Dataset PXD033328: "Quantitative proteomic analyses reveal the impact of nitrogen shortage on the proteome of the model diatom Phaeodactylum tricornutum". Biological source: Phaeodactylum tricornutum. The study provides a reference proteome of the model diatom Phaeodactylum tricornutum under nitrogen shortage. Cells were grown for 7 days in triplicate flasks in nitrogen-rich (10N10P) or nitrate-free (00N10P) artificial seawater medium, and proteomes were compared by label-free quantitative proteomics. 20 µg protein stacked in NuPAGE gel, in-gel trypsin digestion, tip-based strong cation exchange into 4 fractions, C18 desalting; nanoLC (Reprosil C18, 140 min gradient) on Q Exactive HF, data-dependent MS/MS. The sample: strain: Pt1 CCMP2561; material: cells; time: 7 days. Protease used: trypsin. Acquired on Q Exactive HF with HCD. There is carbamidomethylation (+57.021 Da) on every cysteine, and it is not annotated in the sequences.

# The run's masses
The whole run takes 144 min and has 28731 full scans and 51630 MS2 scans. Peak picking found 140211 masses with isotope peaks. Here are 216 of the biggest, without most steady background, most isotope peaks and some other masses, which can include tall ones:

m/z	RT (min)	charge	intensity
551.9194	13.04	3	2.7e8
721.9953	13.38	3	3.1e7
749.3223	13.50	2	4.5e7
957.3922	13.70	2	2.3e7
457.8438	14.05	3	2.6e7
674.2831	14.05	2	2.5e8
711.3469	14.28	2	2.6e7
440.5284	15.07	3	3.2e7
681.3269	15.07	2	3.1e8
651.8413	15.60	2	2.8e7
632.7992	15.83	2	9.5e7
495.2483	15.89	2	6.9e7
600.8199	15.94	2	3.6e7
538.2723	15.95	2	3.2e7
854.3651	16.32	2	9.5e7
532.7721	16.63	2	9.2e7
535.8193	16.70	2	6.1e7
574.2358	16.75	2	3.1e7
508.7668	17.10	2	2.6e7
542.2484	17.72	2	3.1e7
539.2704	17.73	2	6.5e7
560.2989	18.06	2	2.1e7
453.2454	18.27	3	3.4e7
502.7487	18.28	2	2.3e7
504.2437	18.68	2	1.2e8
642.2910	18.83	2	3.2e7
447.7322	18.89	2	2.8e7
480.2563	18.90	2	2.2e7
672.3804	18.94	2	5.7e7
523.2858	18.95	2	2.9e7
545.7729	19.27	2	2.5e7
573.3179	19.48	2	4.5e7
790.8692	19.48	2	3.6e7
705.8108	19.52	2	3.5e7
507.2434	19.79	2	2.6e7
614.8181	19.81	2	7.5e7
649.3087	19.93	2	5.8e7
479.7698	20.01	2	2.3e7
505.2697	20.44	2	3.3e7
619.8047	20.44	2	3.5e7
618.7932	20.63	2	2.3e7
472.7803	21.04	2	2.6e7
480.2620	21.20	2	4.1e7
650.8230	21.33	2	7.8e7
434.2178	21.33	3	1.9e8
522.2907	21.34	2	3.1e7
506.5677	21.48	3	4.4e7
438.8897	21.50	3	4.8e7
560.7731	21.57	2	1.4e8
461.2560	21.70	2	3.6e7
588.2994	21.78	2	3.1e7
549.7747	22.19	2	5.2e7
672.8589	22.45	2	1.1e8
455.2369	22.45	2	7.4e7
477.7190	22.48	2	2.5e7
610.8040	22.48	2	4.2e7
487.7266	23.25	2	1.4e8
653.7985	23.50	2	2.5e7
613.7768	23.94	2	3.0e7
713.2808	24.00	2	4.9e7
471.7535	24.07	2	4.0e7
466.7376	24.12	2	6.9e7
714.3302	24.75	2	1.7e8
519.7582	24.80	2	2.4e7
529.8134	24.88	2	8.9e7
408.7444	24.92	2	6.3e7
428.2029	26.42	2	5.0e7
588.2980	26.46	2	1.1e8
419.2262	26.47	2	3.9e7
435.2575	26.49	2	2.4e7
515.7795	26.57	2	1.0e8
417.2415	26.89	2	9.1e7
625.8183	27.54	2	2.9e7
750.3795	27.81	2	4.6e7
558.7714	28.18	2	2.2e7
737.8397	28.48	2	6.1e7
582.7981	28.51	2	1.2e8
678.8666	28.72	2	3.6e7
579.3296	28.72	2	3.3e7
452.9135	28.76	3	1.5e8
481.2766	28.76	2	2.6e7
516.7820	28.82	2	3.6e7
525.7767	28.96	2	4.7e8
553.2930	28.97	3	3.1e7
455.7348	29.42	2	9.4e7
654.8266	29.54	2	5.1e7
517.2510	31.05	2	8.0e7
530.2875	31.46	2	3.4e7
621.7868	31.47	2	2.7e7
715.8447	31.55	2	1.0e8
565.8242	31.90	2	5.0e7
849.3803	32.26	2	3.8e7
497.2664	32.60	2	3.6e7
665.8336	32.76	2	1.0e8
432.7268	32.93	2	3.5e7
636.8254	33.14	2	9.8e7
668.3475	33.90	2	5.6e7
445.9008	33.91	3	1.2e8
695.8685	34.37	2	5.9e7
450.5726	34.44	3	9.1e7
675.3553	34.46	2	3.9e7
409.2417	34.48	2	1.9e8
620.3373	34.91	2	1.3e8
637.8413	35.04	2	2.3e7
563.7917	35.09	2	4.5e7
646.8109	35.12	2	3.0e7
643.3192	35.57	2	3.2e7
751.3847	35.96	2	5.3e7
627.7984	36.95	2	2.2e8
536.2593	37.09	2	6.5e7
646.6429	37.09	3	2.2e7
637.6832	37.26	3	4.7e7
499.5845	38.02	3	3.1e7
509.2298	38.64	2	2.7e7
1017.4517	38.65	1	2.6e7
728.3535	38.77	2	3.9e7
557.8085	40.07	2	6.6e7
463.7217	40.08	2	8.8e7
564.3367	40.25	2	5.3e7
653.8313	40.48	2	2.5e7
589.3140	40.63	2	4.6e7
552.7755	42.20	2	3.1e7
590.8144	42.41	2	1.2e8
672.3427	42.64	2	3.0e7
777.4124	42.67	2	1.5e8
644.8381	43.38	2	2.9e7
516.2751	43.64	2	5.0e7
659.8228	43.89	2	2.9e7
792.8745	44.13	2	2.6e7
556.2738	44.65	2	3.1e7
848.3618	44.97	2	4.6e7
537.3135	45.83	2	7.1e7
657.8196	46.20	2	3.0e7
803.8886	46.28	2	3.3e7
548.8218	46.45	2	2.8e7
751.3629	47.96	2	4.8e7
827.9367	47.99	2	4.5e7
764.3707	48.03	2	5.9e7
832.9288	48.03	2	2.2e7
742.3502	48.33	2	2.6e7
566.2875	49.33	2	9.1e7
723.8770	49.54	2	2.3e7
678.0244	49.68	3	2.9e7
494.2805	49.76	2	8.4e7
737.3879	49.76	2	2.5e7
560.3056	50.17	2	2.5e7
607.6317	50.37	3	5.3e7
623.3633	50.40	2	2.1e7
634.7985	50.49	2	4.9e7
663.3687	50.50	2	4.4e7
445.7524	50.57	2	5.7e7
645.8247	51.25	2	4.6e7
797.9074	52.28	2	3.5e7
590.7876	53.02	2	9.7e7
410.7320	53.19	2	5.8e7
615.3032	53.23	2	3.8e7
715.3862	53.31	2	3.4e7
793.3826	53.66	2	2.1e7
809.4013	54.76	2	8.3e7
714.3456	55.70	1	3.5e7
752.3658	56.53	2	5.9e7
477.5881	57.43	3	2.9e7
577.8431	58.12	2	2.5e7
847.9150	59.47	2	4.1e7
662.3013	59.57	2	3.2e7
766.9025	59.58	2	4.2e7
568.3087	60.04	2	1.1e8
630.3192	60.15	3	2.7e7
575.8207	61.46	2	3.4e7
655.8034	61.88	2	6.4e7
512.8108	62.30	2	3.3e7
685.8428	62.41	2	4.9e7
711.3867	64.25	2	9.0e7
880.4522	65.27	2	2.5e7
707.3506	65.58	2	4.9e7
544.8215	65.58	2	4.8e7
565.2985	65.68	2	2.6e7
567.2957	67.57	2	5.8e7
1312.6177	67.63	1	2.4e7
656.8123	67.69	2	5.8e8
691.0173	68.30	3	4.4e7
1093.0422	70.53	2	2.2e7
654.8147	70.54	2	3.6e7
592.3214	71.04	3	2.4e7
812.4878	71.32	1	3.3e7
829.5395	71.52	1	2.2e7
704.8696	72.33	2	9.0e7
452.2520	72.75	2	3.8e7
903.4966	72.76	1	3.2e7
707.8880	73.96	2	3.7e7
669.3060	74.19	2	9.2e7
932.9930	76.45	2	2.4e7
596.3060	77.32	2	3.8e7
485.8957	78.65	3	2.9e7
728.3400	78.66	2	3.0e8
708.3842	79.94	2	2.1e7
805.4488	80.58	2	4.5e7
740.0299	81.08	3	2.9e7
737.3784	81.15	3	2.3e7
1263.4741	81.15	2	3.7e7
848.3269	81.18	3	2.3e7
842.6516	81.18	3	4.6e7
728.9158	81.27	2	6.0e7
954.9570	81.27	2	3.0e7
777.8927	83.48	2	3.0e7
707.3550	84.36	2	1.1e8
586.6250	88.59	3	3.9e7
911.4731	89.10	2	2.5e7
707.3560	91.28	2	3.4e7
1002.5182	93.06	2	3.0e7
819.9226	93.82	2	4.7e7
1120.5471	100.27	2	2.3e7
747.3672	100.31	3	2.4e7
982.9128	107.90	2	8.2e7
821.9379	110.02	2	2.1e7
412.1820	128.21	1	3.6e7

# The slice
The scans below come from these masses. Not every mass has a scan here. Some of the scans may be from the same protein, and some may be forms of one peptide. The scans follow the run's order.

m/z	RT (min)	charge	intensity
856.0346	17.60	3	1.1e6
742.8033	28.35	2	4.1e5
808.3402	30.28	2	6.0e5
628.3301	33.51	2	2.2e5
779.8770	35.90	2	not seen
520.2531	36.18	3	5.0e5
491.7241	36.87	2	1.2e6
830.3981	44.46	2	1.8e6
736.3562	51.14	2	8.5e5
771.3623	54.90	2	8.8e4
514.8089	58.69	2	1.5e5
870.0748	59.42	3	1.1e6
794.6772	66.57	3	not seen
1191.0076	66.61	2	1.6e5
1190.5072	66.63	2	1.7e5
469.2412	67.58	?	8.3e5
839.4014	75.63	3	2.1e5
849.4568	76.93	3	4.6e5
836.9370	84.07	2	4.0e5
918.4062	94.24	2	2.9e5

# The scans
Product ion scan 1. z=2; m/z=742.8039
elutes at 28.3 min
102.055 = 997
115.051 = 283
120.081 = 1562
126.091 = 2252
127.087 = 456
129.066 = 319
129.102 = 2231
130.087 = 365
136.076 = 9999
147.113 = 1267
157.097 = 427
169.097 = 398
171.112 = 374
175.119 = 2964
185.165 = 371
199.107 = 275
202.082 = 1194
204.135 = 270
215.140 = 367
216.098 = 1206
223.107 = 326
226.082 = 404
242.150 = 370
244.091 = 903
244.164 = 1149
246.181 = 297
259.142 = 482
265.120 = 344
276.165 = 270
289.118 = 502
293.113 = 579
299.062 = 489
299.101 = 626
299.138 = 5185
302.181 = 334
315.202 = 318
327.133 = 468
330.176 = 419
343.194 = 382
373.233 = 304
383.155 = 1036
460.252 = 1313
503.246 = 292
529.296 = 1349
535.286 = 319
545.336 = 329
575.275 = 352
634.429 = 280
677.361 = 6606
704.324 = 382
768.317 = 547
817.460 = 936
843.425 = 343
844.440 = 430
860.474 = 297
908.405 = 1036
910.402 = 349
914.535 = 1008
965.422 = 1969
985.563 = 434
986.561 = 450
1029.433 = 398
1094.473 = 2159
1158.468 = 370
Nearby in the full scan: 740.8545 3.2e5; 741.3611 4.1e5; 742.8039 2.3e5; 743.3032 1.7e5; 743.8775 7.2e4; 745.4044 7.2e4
Top hit: YYEGGFEDTM[Oxidation]TR
Posterior probability: 35%
Explained peaks: [(102.055, "imm E"), (120.081, "imm F"), (136.076, "imm Y"), (175.119, "y1"), (226.082, "internal EGG-18"), (244.091, "internal EGG"), (259.142, "y2-17"), (276.165, "y2"), (299.138, "a2"), (327.133, "b2"), (460.252, "y4-64"), (575.275, "y5-64"), (768.317, "y6"), (908.405, "y8-64"), (965.422, "y9-64"), (1029.433, "y9"), (1094.473, "y10-64"), (1158.468, "y10")]

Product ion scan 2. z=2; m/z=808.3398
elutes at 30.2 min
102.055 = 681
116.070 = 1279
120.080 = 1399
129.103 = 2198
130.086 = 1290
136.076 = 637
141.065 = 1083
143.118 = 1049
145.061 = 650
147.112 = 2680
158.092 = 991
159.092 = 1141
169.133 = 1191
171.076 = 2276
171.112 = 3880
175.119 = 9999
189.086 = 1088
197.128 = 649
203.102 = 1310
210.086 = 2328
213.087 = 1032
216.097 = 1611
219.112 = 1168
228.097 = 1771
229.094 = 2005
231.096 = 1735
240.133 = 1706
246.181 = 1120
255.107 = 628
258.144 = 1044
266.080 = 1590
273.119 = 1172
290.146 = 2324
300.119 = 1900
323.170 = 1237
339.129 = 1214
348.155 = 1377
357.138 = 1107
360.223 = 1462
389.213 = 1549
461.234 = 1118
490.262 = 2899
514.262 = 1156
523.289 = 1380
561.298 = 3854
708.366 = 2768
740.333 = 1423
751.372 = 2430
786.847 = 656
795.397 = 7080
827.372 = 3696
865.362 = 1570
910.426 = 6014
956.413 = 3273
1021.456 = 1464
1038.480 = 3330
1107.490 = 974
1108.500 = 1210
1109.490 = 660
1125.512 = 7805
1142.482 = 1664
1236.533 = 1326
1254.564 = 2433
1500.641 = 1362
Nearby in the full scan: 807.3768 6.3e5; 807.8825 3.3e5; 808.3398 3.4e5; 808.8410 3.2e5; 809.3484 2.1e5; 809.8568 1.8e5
Top hit: GTNNSWESGCYNVK
Posterior probability: 99%
Explained peaks: [(102.055, "imm E"), (129.103, "y1-18"), (130.086, "y1-17"), (136.076, "imm Y"), (141.065, "b2-18"), (147.112, "y1"), (159.092, "imm W"), (246.181, "y2"), (255.107, "b3-18"), (273.119, "b3"), (360.223, "y3"), (523.289, "y4"), (740.333, "y6"), (827.372, "y7"), (956.413, "y8"), (1142.482, "y9")]

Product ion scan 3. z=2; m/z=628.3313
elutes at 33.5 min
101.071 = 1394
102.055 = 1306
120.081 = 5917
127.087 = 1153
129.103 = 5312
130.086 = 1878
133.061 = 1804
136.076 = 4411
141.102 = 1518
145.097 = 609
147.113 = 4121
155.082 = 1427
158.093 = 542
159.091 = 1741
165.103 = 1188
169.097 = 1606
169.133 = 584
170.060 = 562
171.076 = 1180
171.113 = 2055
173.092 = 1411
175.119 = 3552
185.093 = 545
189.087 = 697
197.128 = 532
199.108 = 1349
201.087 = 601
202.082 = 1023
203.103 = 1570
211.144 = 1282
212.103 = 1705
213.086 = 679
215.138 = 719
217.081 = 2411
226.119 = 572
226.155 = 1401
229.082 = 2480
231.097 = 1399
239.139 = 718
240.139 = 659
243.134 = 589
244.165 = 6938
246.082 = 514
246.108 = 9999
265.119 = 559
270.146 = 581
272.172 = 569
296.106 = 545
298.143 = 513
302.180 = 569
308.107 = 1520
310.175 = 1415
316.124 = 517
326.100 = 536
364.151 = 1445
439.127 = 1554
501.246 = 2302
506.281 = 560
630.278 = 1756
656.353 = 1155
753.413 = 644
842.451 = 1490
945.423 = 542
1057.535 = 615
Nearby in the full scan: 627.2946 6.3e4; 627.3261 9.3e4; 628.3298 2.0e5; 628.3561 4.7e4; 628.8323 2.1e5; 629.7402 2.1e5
Top hit: TPAETLNDGLPK
Posterior probability: 90%
Explained peaks: [(102.055, "imm E"), (129.103, "y1-18"), (130.086, "y1-17"), (147.113, "y1"), (171.113, "a2"), (199.108, "b2"), (226.155, "y2-18"), (244.165, "y2"), (270.146, "b3")]

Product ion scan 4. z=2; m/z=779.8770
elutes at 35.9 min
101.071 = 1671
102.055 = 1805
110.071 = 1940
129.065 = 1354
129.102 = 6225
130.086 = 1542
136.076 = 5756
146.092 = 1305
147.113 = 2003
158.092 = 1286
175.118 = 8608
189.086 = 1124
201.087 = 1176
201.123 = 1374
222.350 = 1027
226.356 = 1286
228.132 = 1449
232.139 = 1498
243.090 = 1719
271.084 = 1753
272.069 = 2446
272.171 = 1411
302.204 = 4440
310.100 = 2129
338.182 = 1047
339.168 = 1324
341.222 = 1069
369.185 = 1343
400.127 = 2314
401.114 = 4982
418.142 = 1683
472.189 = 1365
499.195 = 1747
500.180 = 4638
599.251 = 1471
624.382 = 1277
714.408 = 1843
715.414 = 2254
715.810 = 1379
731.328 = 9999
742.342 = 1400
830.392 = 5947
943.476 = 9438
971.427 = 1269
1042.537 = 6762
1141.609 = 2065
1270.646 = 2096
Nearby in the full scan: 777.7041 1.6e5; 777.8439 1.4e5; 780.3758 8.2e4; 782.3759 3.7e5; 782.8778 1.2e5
Top hit: QCEVVLVGCGAPNR
Posterior probability: 99%
Explained peaks: [(101.071, "a1"), (102.055, "imm E"), (129.065, "internal GA"), (158.092, "y1-17"), (175.118, "y1"), (271.084, "b2-18"), (272.069, "b2-17"), (369.185, "y3-17"), (400.127, "b3-18"), (401.114, "b3-17"), (418.142, "b3"), (499.195, "b4-18"), (500.180, "b4-17"), (599.251, "b5-17"), (731.328, "y7"), (830.392, "y8"), (943.476, "y9"), (1042.537, "y10"), (1141.609, "y11"), (1270.646, "y12")]

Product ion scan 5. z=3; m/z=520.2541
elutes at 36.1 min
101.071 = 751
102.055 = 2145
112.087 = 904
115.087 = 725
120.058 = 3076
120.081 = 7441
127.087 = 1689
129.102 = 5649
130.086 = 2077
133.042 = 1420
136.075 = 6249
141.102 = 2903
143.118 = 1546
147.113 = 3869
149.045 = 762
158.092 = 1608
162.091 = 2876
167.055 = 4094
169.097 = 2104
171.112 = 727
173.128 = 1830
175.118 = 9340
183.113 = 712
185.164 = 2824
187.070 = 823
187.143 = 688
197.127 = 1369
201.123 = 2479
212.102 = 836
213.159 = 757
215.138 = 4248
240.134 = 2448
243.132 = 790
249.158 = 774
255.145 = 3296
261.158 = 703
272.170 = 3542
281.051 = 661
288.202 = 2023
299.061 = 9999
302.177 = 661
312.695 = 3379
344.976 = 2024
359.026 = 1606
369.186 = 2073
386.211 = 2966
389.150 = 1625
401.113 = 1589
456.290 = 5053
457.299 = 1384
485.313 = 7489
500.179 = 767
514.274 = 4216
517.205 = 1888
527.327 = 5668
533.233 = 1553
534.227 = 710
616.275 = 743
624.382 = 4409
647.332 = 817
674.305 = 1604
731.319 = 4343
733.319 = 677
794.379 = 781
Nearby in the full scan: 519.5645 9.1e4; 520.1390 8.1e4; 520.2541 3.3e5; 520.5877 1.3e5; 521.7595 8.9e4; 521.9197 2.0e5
Top hit: QCEVVLVGCGAPNR
Posterior probability: 98%
Explained peaks: [(101.071, "a1"), (102.055, "imm E"), (112.087, "imm R-17"), (133.042, "imm C(cam)"), (158.092, "y1-17"), (175.118, "y1"), (369.186, "y3-17"), (386.211, "y3"), (401.113, "b3-17"), (500.179, "b4-17"), (514.274, "y5"), (517.205, "b4"), (616.275, "b5"), (674.305, "y6"), (731.319, "y7")]

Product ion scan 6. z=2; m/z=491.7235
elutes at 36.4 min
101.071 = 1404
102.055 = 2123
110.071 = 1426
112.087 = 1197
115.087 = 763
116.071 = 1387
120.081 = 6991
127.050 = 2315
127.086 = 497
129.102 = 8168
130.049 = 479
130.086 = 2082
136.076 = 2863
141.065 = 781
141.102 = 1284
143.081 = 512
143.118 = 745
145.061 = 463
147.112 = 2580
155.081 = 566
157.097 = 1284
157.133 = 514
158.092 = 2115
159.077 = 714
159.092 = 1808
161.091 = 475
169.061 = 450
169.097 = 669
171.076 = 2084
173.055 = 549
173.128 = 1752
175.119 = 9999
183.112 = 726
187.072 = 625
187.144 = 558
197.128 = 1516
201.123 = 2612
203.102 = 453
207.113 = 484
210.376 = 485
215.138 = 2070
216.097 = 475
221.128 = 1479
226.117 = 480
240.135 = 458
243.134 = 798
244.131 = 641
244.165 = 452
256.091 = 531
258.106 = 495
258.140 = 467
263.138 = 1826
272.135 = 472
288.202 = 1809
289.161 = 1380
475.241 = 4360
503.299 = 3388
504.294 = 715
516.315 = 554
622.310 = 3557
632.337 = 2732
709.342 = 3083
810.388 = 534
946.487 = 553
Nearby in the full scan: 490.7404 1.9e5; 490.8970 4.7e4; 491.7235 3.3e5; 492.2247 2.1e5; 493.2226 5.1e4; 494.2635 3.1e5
Top hit: GDTSFWNR
Posterior probability: 99%
Explained peaks: [(112.087, "imm R-17"), (120.081, "imm F"), (145.061, "a2"), (158.092, "y1-17"), (159.092, "imm W"), (173.055, "b2"), (175.119, "y1"), (256.091, "b3-18"), (272.135, "y2-17"), (289.161, "y2"), (475.241, "y3"), (622.310, "y4"), (709.342, "y5"), (810.388, "y6")]

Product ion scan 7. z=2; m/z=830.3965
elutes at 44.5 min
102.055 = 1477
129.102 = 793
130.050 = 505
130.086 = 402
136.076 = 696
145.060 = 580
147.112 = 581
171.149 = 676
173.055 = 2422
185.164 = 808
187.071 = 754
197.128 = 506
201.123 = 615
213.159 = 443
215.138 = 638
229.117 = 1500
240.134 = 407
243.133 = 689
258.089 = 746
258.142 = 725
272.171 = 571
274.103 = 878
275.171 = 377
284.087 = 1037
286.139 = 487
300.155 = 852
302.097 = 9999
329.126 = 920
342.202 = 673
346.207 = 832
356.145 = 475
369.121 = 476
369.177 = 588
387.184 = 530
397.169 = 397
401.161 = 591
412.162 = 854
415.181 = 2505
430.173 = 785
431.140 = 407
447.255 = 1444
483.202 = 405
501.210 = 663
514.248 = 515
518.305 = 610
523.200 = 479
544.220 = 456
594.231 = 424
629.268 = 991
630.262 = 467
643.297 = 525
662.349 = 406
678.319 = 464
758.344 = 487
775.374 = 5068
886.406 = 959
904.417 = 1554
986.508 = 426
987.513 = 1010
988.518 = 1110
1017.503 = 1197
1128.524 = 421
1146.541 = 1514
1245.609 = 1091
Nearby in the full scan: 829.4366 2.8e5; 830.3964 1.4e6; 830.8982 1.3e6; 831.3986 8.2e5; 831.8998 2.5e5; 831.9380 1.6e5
Top hit: DGEIVEIEPCATAQK
Posterior probability: 99%
Explained peaks: [(102.055, "imm E"), (129.102, "y1-18"), (130.086, "y1-17"), (145.060, "a2"), (147.112, "y1"), (173.055, "b2"), (185.164, "internal IV-28"), (187.071, "internal GE"), (201.123, "internal VE-28"), (213.159, "internal IV"), (215.138, "internal EI-28"), (229.117, "internal VE"), (243.133, "internal EI"), (258.089, "internal PC"), (258.142, "y2-17"), (274.103, "a3"), (275.171, "y2"), (284.087, "b3-18"), (300.155, "internal GEI"), (302.097, "b3"), (329.126, "internal PCA"), (342.202, "internal EIV"), (346.207, "y3"), (387.184, "a4"), (397.169, "b4-18"), (415.181, "b4"), (430.173, "internal PCAT"), (447.255, "y4"), (501.210, "internal PCATA"), (514.248, "b5"), (629.268, "internal PCATAQ"), (643.297, "b6"), (678.319, "y6"), (758.344, "y7-17"), (775.374, "y7"), (886.406, "y8-18"), (904.417, "y8"), (1017.503, "y9"), (1128.524, "y10-18"), (1146.541, "y10"), (1245.609, "y11")]

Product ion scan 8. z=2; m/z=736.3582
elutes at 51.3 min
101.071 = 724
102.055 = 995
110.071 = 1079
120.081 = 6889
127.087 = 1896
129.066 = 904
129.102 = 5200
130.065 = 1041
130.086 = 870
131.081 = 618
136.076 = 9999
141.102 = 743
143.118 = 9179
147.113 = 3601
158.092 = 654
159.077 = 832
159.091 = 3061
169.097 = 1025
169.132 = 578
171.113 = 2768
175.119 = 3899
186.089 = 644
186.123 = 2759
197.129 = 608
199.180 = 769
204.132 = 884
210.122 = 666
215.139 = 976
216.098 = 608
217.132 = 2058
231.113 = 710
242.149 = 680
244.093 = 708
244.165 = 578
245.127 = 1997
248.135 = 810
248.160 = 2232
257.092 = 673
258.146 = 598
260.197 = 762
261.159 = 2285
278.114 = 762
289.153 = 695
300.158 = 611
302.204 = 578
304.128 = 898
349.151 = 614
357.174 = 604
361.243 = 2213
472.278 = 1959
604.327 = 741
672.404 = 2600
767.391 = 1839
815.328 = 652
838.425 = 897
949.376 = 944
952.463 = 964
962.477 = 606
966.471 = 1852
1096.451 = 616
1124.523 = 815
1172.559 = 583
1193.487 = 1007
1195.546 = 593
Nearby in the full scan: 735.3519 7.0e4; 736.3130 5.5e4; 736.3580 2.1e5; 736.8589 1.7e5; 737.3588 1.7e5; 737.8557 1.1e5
Top hit: GLEGYNAYDQLTK
Posterior probability: 99%
Explained peaks: [(101.071, "imm Q"), (102.055, "imm E"), (129.102, "y1-18"), (130.086, "y1-17"), (136.076, "imm Y"), (143.118, "a2"), (147.113, "y1"), (171.113, "b2"), (248.160, "y2"), (300.158, "b3"), (349.151, "internal YNA"), (357.174, "b4"), (361.243, "y3"), (472.278, "y4-17"), (604.327, "y5"), (767.391, "y6"), (838.425, "y7"), (952.463, "y8"), (1172.559, "y10")]

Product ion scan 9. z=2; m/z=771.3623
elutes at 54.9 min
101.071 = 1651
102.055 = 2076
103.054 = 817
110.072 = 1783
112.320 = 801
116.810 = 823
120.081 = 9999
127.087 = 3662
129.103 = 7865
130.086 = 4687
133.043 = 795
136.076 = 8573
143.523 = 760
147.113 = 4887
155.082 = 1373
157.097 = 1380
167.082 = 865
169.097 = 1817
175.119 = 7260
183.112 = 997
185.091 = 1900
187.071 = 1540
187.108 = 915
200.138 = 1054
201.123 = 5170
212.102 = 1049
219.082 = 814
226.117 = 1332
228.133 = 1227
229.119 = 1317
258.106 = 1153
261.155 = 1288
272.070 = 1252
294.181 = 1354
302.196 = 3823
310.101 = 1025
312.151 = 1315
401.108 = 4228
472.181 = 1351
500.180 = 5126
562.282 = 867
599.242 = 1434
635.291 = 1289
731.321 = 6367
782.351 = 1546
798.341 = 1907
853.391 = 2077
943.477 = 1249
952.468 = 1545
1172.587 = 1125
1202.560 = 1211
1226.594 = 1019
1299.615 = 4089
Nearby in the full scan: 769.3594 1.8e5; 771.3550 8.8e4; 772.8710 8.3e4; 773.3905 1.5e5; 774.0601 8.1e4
Against scan 4, this peptide measures about 17.03 Da lighter. Shared peaks include that scan's y1, y7 and y9. Moved by the same mass: scan 4's b3 to 401.108.
Top hit: [Gln->pyro-Glu]-QCEVVLVGCGAPNR
Posterior probability: 90%
Explained peaks: [(101.071, "imm Q"), (102.055, "imm E"), (133.043, "imm C(cam)"), (175.119, "y1"), (226.117, "internal GAP"), (272.070, "b2"), (401.108, "b3"), (500.180, "b4"), (599.242, "b5"), (731.321, "y7"), (943.477, "y9")]

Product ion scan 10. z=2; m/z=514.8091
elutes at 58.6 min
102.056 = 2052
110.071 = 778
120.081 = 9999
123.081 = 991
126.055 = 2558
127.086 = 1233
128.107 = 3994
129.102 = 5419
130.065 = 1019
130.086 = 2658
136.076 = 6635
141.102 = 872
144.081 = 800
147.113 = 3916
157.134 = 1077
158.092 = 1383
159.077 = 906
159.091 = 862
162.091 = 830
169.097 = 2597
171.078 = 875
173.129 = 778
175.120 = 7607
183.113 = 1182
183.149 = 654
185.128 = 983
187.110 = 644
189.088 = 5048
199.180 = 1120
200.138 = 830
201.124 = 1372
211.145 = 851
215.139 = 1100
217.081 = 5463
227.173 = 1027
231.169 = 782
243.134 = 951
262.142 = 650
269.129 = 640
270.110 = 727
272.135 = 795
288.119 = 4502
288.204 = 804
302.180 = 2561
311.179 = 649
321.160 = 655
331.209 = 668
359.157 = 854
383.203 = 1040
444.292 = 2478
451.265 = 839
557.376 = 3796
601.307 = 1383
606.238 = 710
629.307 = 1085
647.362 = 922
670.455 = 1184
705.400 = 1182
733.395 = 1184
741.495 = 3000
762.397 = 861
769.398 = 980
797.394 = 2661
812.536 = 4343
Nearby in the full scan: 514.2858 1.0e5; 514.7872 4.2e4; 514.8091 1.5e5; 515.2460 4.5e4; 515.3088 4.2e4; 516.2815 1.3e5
Top hit: SEAALILGVR
Posterior probability: 99%
Explained peaks: [(102.056, "imm E"), (158.092, "y1-17"), (175.120, "y1"), (189.088, "a2"), (217.081, "b2"), (270.110, "b3-18"), (288.119, "b3"), (331.209, "y3"), (359.157, "b4"), (444.292, "y4"), (557.376, "y5"), (670.455, "y6"), (741.495, "y7"), (812.536, "y8")]

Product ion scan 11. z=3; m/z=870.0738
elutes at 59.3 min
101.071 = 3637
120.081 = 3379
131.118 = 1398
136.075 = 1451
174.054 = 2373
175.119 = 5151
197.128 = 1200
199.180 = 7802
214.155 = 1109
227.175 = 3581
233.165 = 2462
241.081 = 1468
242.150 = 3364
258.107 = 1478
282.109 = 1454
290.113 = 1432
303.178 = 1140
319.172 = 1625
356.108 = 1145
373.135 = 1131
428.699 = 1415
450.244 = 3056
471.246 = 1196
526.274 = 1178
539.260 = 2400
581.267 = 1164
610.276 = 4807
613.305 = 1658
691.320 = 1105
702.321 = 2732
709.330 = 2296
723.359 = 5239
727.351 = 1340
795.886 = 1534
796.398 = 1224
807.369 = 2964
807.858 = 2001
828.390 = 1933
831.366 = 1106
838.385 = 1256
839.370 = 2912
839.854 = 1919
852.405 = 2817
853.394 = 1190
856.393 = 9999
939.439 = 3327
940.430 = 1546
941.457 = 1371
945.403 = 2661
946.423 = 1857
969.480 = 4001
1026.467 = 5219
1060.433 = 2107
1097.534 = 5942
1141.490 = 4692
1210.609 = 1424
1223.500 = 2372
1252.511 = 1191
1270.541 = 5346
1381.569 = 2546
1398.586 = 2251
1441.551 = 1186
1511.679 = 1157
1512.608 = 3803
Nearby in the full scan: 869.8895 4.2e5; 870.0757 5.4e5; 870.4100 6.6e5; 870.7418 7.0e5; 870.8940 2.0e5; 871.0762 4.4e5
Top hit: FIQHSGGEIQIQEDSSELCFQR
Posterior probability: 99%
Explained peaks: [(101.071, "imm Q"), (120.081, "imm F"), (175.119, "y1"), (214.155, "internal IQ-28"), (233.165, "a2"), (242.150, "internal IQ"), (258.107, "internal QE"), (303.178, "y2"), (373.135, "internal QED"), (428.699, "b8^2"), (450.244, "y3"), (526.274, "b4"), (610.276, "y4"), (613.305, "b5"), (709.330, "b7-18"), (723.359, "y5"), (727.351, "b7"), (838.385, "b8-18"), (839.370, "b8-17"), (852.405, "y6"), (856.393, "b8"), (939.439, "y7"), (969.480, "b9"), (1026.467, "y8"), (1097.534, "b10"), (1141.490, "y9"), (1210.609, "b11"), (1252.511, "y10-18"), (1270.541, "y10"), (1381.569, "y11-17"), (1398.586, "y11"), (1511.679, "y12")]

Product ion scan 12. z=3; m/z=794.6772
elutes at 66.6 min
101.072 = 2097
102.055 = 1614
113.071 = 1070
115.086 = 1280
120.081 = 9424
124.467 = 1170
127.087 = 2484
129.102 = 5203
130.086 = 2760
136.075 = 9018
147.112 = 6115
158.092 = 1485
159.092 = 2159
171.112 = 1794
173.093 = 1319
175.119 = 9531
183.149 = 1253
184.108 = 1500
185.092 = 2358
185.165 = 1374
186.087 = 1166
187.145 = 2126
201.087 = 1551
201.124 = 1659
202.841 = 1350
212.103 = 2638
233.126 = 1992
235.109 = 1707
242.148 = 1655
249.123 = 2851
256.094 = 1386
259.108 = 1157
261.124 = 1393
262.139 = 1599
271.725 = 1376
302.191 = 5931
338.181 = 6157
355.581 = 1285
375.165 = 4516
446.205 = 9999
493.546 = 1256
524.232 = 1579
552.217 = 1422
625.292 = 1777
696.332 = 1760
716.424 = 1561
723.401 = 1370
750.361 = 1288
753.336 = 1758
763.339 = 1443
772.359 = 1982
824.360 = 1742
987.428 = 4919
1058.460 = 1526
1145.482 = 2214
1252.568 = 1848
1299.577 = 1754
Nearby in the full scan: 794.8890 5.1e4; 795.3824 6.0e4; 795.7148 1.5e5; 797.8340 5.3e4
Top hit: EFSSCQTLQGPSGNDFTDFDK with an M+2 precursor
Posterior probability: 90%
Explained peaks: [(101.072, "imm Q"), (102.055, "a1"), (120.081, "imm F"), (129.102, "y1-18"), (130.086, "y1-17"), (147.112, "y1"), (249.123, "a2"), (259.108, "b2-18"), (262.139, "y2"), (524.232, "y4"), (625.292, "y5"), (772.359, "y6"), (1058.460, "y9"), (1145.482, "y10"), (1299.577, "y12")]

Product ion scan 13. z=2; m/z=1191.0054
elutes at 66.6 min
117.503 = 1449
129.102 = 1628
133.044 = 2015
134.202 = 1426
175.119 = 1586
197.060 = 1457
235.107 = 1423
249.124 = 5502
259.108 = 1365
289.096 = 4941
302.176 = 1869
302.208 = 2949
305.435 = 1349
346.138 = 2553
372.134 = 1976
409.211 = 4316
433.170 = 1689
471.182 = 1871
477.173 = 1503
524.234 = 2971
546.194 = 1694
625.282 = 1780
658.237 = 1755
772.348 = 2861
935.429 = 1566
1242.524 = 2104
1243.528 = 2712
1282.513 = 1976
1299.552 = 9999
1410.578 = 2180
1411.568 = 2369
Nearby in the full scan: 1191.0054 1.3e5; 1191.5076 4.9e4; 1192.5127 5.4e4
Top hit: EFSSCQTLQGPSGNDFTDFDK with an M+1 precursor
Posterior probability: 90%
Explained peaks: [(129.102, "y1-18"), (133.044, "imm C(cam)"), (235.107, "internal FS"), (249.124, "a2"), (259.108, "b2-18"), (289.096, "internal CQ"), (346.138, "b3-18"), (409.211, "y3"), (433.170, "b4-18"), (471.182, "internal PSGND"), (477.173, "internal SCQT"), (524.234, "y4"), (625.282, "y5"), (772.348, "y6"), (1242.524, "y11"), (1243.528, "y11 iso1"), (1282.513, "y12-17"), (1299.552, "y12"), (1410.578, "y13-17")]

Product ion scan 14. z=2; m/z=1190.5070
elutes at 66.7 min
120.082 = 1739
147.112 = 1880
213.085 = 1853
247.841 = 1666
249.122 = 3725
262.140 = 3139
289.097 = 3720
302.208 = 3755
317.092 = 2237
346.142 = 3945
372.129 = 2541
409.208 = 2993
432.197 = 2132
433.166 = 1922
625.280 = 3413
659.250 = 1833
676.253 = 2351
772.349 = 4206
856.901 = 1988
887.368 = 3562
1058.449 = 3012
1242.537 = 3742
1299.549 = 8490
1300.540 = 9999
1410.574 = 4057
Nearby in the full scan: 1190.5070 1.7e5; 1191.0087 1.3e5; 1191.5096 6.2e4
Top hit: EFSSCQTLQGPSGNDFTDFDK
Posterior probability: 90%
Explained peaks: [(120.082, "imm F"), (147.112, "y1"), (249.122, "a2"), (262.140, "y2"), (289.097, "internal CQ"), (346.142, "b3-18"), (409.208, "y3"), (433.166, "b4-18"), (625.280, "y5"), (772.349, "y6"), (887.368, "y7"), (1058.449, "y9"), (1242.537, "y11"), (1299.549, "y12"), (1410.574, "y13-17")]

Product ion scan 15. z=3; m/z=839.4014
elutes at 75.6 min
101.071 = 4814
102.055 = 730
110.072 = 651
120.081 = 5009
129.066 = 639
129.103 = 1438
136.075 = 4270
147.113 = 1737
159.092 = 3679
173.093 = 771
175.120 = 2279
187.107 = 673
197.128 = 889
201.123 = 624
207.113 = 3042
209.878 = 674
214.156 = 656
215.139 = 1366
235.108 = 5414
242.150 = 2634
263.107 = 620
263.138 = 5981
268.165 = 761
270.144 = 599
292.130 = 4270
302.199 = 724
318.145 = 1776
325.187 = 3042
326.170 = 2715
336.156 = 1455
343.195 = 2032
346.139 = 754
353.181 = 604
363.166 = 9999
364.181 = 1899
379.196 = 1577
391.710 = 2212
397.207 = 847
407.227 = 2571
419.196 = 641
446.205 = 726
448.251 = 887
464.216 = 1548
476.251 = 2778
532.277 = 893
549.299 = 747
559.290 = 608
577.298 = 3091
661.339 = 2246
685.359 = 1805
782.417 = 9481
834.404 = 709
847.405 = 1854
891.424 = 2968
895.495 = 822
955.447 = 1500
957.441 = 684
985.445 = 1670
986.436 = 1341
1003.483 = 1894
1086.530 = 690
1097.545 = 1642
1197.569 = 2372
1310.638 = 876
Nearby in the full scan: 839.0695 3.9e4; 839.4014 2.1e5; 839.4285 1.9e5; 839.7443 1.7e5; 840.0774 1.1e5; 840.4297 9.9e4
Top hit: AESEHGVQFFTSVSDLPPVQEGR
Posterior probability: 90%
Explained peaks: [(101.071, "imm Q"), (102.055, "imm E"), (110.072, "imm H"), (120.081, "imm F"), (173.093, "a2"), (175.120, "y1"), (318.145, "internal FTS-18"), (325.187, "internal PVQ"), (326.170, "internal DLP"), (336.156, "internal FTS"), (391.710, "y7^2"), (448.251, "y8^2"), (685.359, "y6"), (782.417, "y7"), (895.495, "y8"), (957.441, "a9"), (985.445, "b9"), (1097.545, "y10")]

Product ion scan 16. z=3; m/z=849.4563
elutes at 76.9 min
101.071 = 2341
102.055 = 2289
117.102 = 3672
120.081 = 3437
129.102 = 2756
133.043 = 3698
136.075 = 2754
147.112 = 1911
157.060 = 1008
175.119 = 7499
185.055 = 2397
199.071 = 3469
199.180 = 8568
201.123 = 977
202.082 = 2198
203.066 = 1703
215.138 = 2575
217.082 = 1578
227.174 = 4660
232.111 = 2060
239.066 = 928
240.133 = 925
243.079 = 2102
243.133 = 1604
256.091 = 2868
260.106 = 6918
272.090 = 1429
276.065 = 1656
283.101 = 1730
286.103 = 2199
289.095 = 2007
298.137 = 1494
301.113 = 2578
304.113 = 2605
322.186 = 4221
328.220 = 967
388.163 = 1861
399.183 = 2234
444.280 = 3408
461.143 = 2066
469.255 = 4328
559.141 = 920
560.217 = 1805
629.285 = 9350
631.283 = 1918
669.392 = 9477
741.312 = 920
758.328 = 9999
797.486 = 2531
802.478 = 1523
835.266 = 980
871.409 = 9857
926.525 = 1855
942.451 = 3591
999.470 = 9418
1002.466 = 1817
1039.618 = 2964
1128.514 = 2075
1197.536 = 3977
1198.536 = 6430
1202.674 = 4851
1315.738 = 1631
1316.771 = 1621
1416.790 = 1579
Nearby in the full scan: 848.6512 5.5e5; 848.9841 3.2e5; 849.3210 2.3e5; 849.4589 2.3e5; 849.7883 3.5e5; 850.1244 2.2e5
Top hit: LLTDSIAANCATIYLEKPGAPTVK
Posterior probability: 90%
Explained peaks: [(102.055, "imm E"), (129.102, "y1-18"), (133.043, "imm C(cam)"), (136.075, "imm Y"), (147.112, "y1"), (199.180, "a2"), (227.174, "b2"), (286.103, "internal TDS-18"), (304.113, "internal TDS"), (328.220, "b3"), (444.280, "y4"), (669.392, "y7"), (797.486, "y8"), (926.525, "y9"), (1039.618, "y10"), (1202.674, "y11"), (1315.738, "y12"), (1416.790, "y13")]

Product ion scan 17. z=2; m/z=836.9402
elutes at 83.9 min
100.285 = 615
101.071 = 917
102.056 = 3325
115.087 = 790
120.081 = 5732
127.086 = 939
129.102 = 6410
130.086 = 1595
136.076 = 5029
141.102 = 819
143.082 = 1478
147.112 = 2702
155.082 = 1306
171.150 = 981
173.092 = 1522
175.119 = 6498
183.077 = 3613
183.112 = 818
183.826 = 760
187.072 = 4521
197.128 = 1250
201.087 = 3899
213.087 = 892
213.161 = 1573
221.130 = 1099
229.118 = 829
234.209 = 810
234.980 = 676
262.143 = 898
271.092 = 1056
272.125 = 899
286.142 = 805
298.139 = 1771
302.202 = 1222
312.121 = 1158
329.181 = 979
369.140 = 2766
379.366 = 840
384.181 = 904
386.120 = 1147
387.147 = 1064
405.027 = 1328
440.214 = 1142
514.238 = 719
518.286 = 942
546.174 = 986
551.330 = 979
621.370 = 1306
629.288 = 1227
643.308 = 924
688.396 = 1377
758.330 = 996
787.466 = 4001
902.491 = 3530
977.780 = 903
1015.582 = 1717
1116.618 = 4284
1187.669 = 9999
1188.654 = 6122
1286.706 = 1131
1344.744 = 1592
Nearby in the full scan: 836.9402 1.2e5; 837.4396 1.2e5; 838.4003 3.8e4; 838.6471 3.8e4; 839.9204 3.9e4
Top hit: EAEGVATIDVAVETLR
Posterior probability: 99%
Explained peaks: [(102.056, "a1"), (173.092, "a2"), (175.119, "y1"), (183.077, "b2-18"), (187.072, "internal EG"), (201.087, "b2"), (229.118, "internal ID"), (312.121, "b3-18"), (329.181, "internal GVAT"), (369.140, "b4-18"), (387.147, "b4"), (518.286, "y4"), (688.396, "y6"), (787.466, "y7"), (902.491, "y8"), (1015.582, "y9"), (1116.618, "y10"), (1187.669, "y11"), (1286.706, "y12")]

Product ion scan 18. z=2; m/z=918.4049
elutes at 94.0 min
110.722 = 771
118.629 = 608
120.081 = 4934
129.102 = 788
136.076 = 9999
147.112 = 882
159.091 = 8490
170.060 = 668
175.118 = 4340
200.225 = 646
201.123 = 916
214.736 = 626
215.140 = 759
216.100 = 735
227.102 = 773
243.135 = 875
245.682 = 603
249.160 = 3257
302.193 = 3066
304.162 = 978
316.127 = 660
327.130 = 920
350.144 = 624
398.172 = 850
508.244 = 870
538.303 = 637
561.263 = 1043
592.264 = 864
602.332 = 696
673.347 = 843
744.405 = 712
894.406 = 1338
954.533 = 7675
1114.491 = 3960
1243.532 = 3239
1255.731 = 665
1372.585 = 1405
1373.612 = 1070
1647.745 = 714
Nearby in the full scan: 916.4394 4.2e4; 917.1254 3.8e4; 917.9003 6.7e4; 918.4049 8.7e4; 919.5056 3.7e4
Top hit: LYWEEGYFWQEER with an M+1 precursor
Posterior probability: 99%
Explained peaks: [(120.081, "imm F"), (136.076, "imm Y"), (159.091, "imm W"), (175.118, "y1"), (249.160, "a2"), (304.162, "y2"), (316.127, "internal WE"), (561.263, "y4"), (894.406, "y6"), (1114.491, "y8"), (1243.532, "y9"), (1372.585, "y10")]

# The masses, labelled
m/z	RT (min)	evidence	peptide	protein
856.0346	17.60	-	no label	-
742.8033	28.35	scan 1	YYEGGFEDTM[Oxidation]TR (only a guess)	J domain-containing protein (A0A8J9S3B3), if the peptide is right
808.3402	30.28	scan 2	GTNNSWESGCYNVK	glucose-6-phosphate 1-epimerase (A0A8J9S988)
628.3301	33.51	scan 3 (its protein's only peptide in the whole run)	TPAETLNDGLPK	Uncharacterized protein (A0A8J9SVD0) (rests on one peptide)
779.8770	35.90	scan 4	QCEVVLVGCGAPNR	Gfo/Idh/MocA-like oxidoreductase N-terminal domain-containing protein (B7FUC9)
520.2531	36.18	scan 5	QCEVVLVGCGAPNR	Gfo/Idh/MocA-like oxidoreductase N-terminal domain-containing protein (B7FUC9)
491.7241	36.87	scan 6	GDTSFWNR	TRD3
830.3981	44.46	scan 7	DGEIVEIEPCATAQK	TRD3
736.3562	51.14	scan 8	GLEGYNAYDQLTK	glucose-6-phosphate 1-epimerase (A0A8J9S988)
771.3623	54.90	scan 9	[Gln->pyro-Glu]-QCEVVLVGCGAPNR	Gfo/Idh/MocA-like oxidoreductase N-terminal domain-containing protein (B7FUC9)
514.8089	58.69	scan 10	SEAALILGVR	J domain-containing protein (A0A8J9S3B3)
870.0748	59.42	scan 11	FIQHSGGEIQIQEDSSELCFQR	TRD3
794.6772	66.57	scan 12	EFSSCQTLQGPSGNDFTDFDK with an M+2 precursor	Gfo/Idh/MocA-like oxidoreductase N-terminal domain-containing protein (B7FUC9)
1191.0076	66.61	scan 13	EFSSCQTLQGPSGNDFTDFDK with an M+1 precursor	Gfo/Idh/MocA-like oxidoreductase N-terminal domain-containing protein (B7FUC9)
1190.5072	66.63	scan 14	EFSSCQTLQGPSGNDFTDFDK	Gfo/Idh/MocA-like oxidoreductase N-terminal domain-containing protein (B7FUC9)
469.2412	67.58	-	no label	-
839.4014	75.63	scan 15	AESEHGVQFFTSVSDLPPVQEGR	Gfo/Idh/MocA-like oxidoreductase N-terminal domain-containing protein (B7FUC9)
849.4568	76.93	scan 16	LLTDSIAANCATIYLEKPGAPTVK	Gfo/Idh/MocA-like oxidoreductase N-terminal domain-containing protein (B7FUC9)
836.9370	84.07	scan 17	EAEGVATIDVAVETLR	Gfo/Idh/MocA-like oxidoreductase N-terminal domain-containing protein (B7FUC9)
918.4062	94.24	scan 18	LYWEEGYFWQEER with an M+1 precursor	TRD3

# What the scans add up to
- Scans 2 and 8: 2 peptides of glucose-6-phosphate 1-epimerase (PTTT1_LOCUS30700, A0A8J9S988). These scans cover residues 114-127 and 180-192 of its 301 residues.
- Scans 4, 5, 9, 12, 13, 14, 15, 16 and 17: 5 peptides of Gfo/Idh/MocA-like oxidoreductase N-terminal domain-containing protein (PHATRDRAFT_44510, B7FUC9). These scans cover residues 82-95, 143-165, 181-204, 303-323 and 410-425 of its 439 residues.
- Scans 6, 7, 11 and 18: 4 peptides of TRD3 (TRD3, B7G0V1). These scans cover residues 144-156, 193-214 and 265-287 of its 288 residues.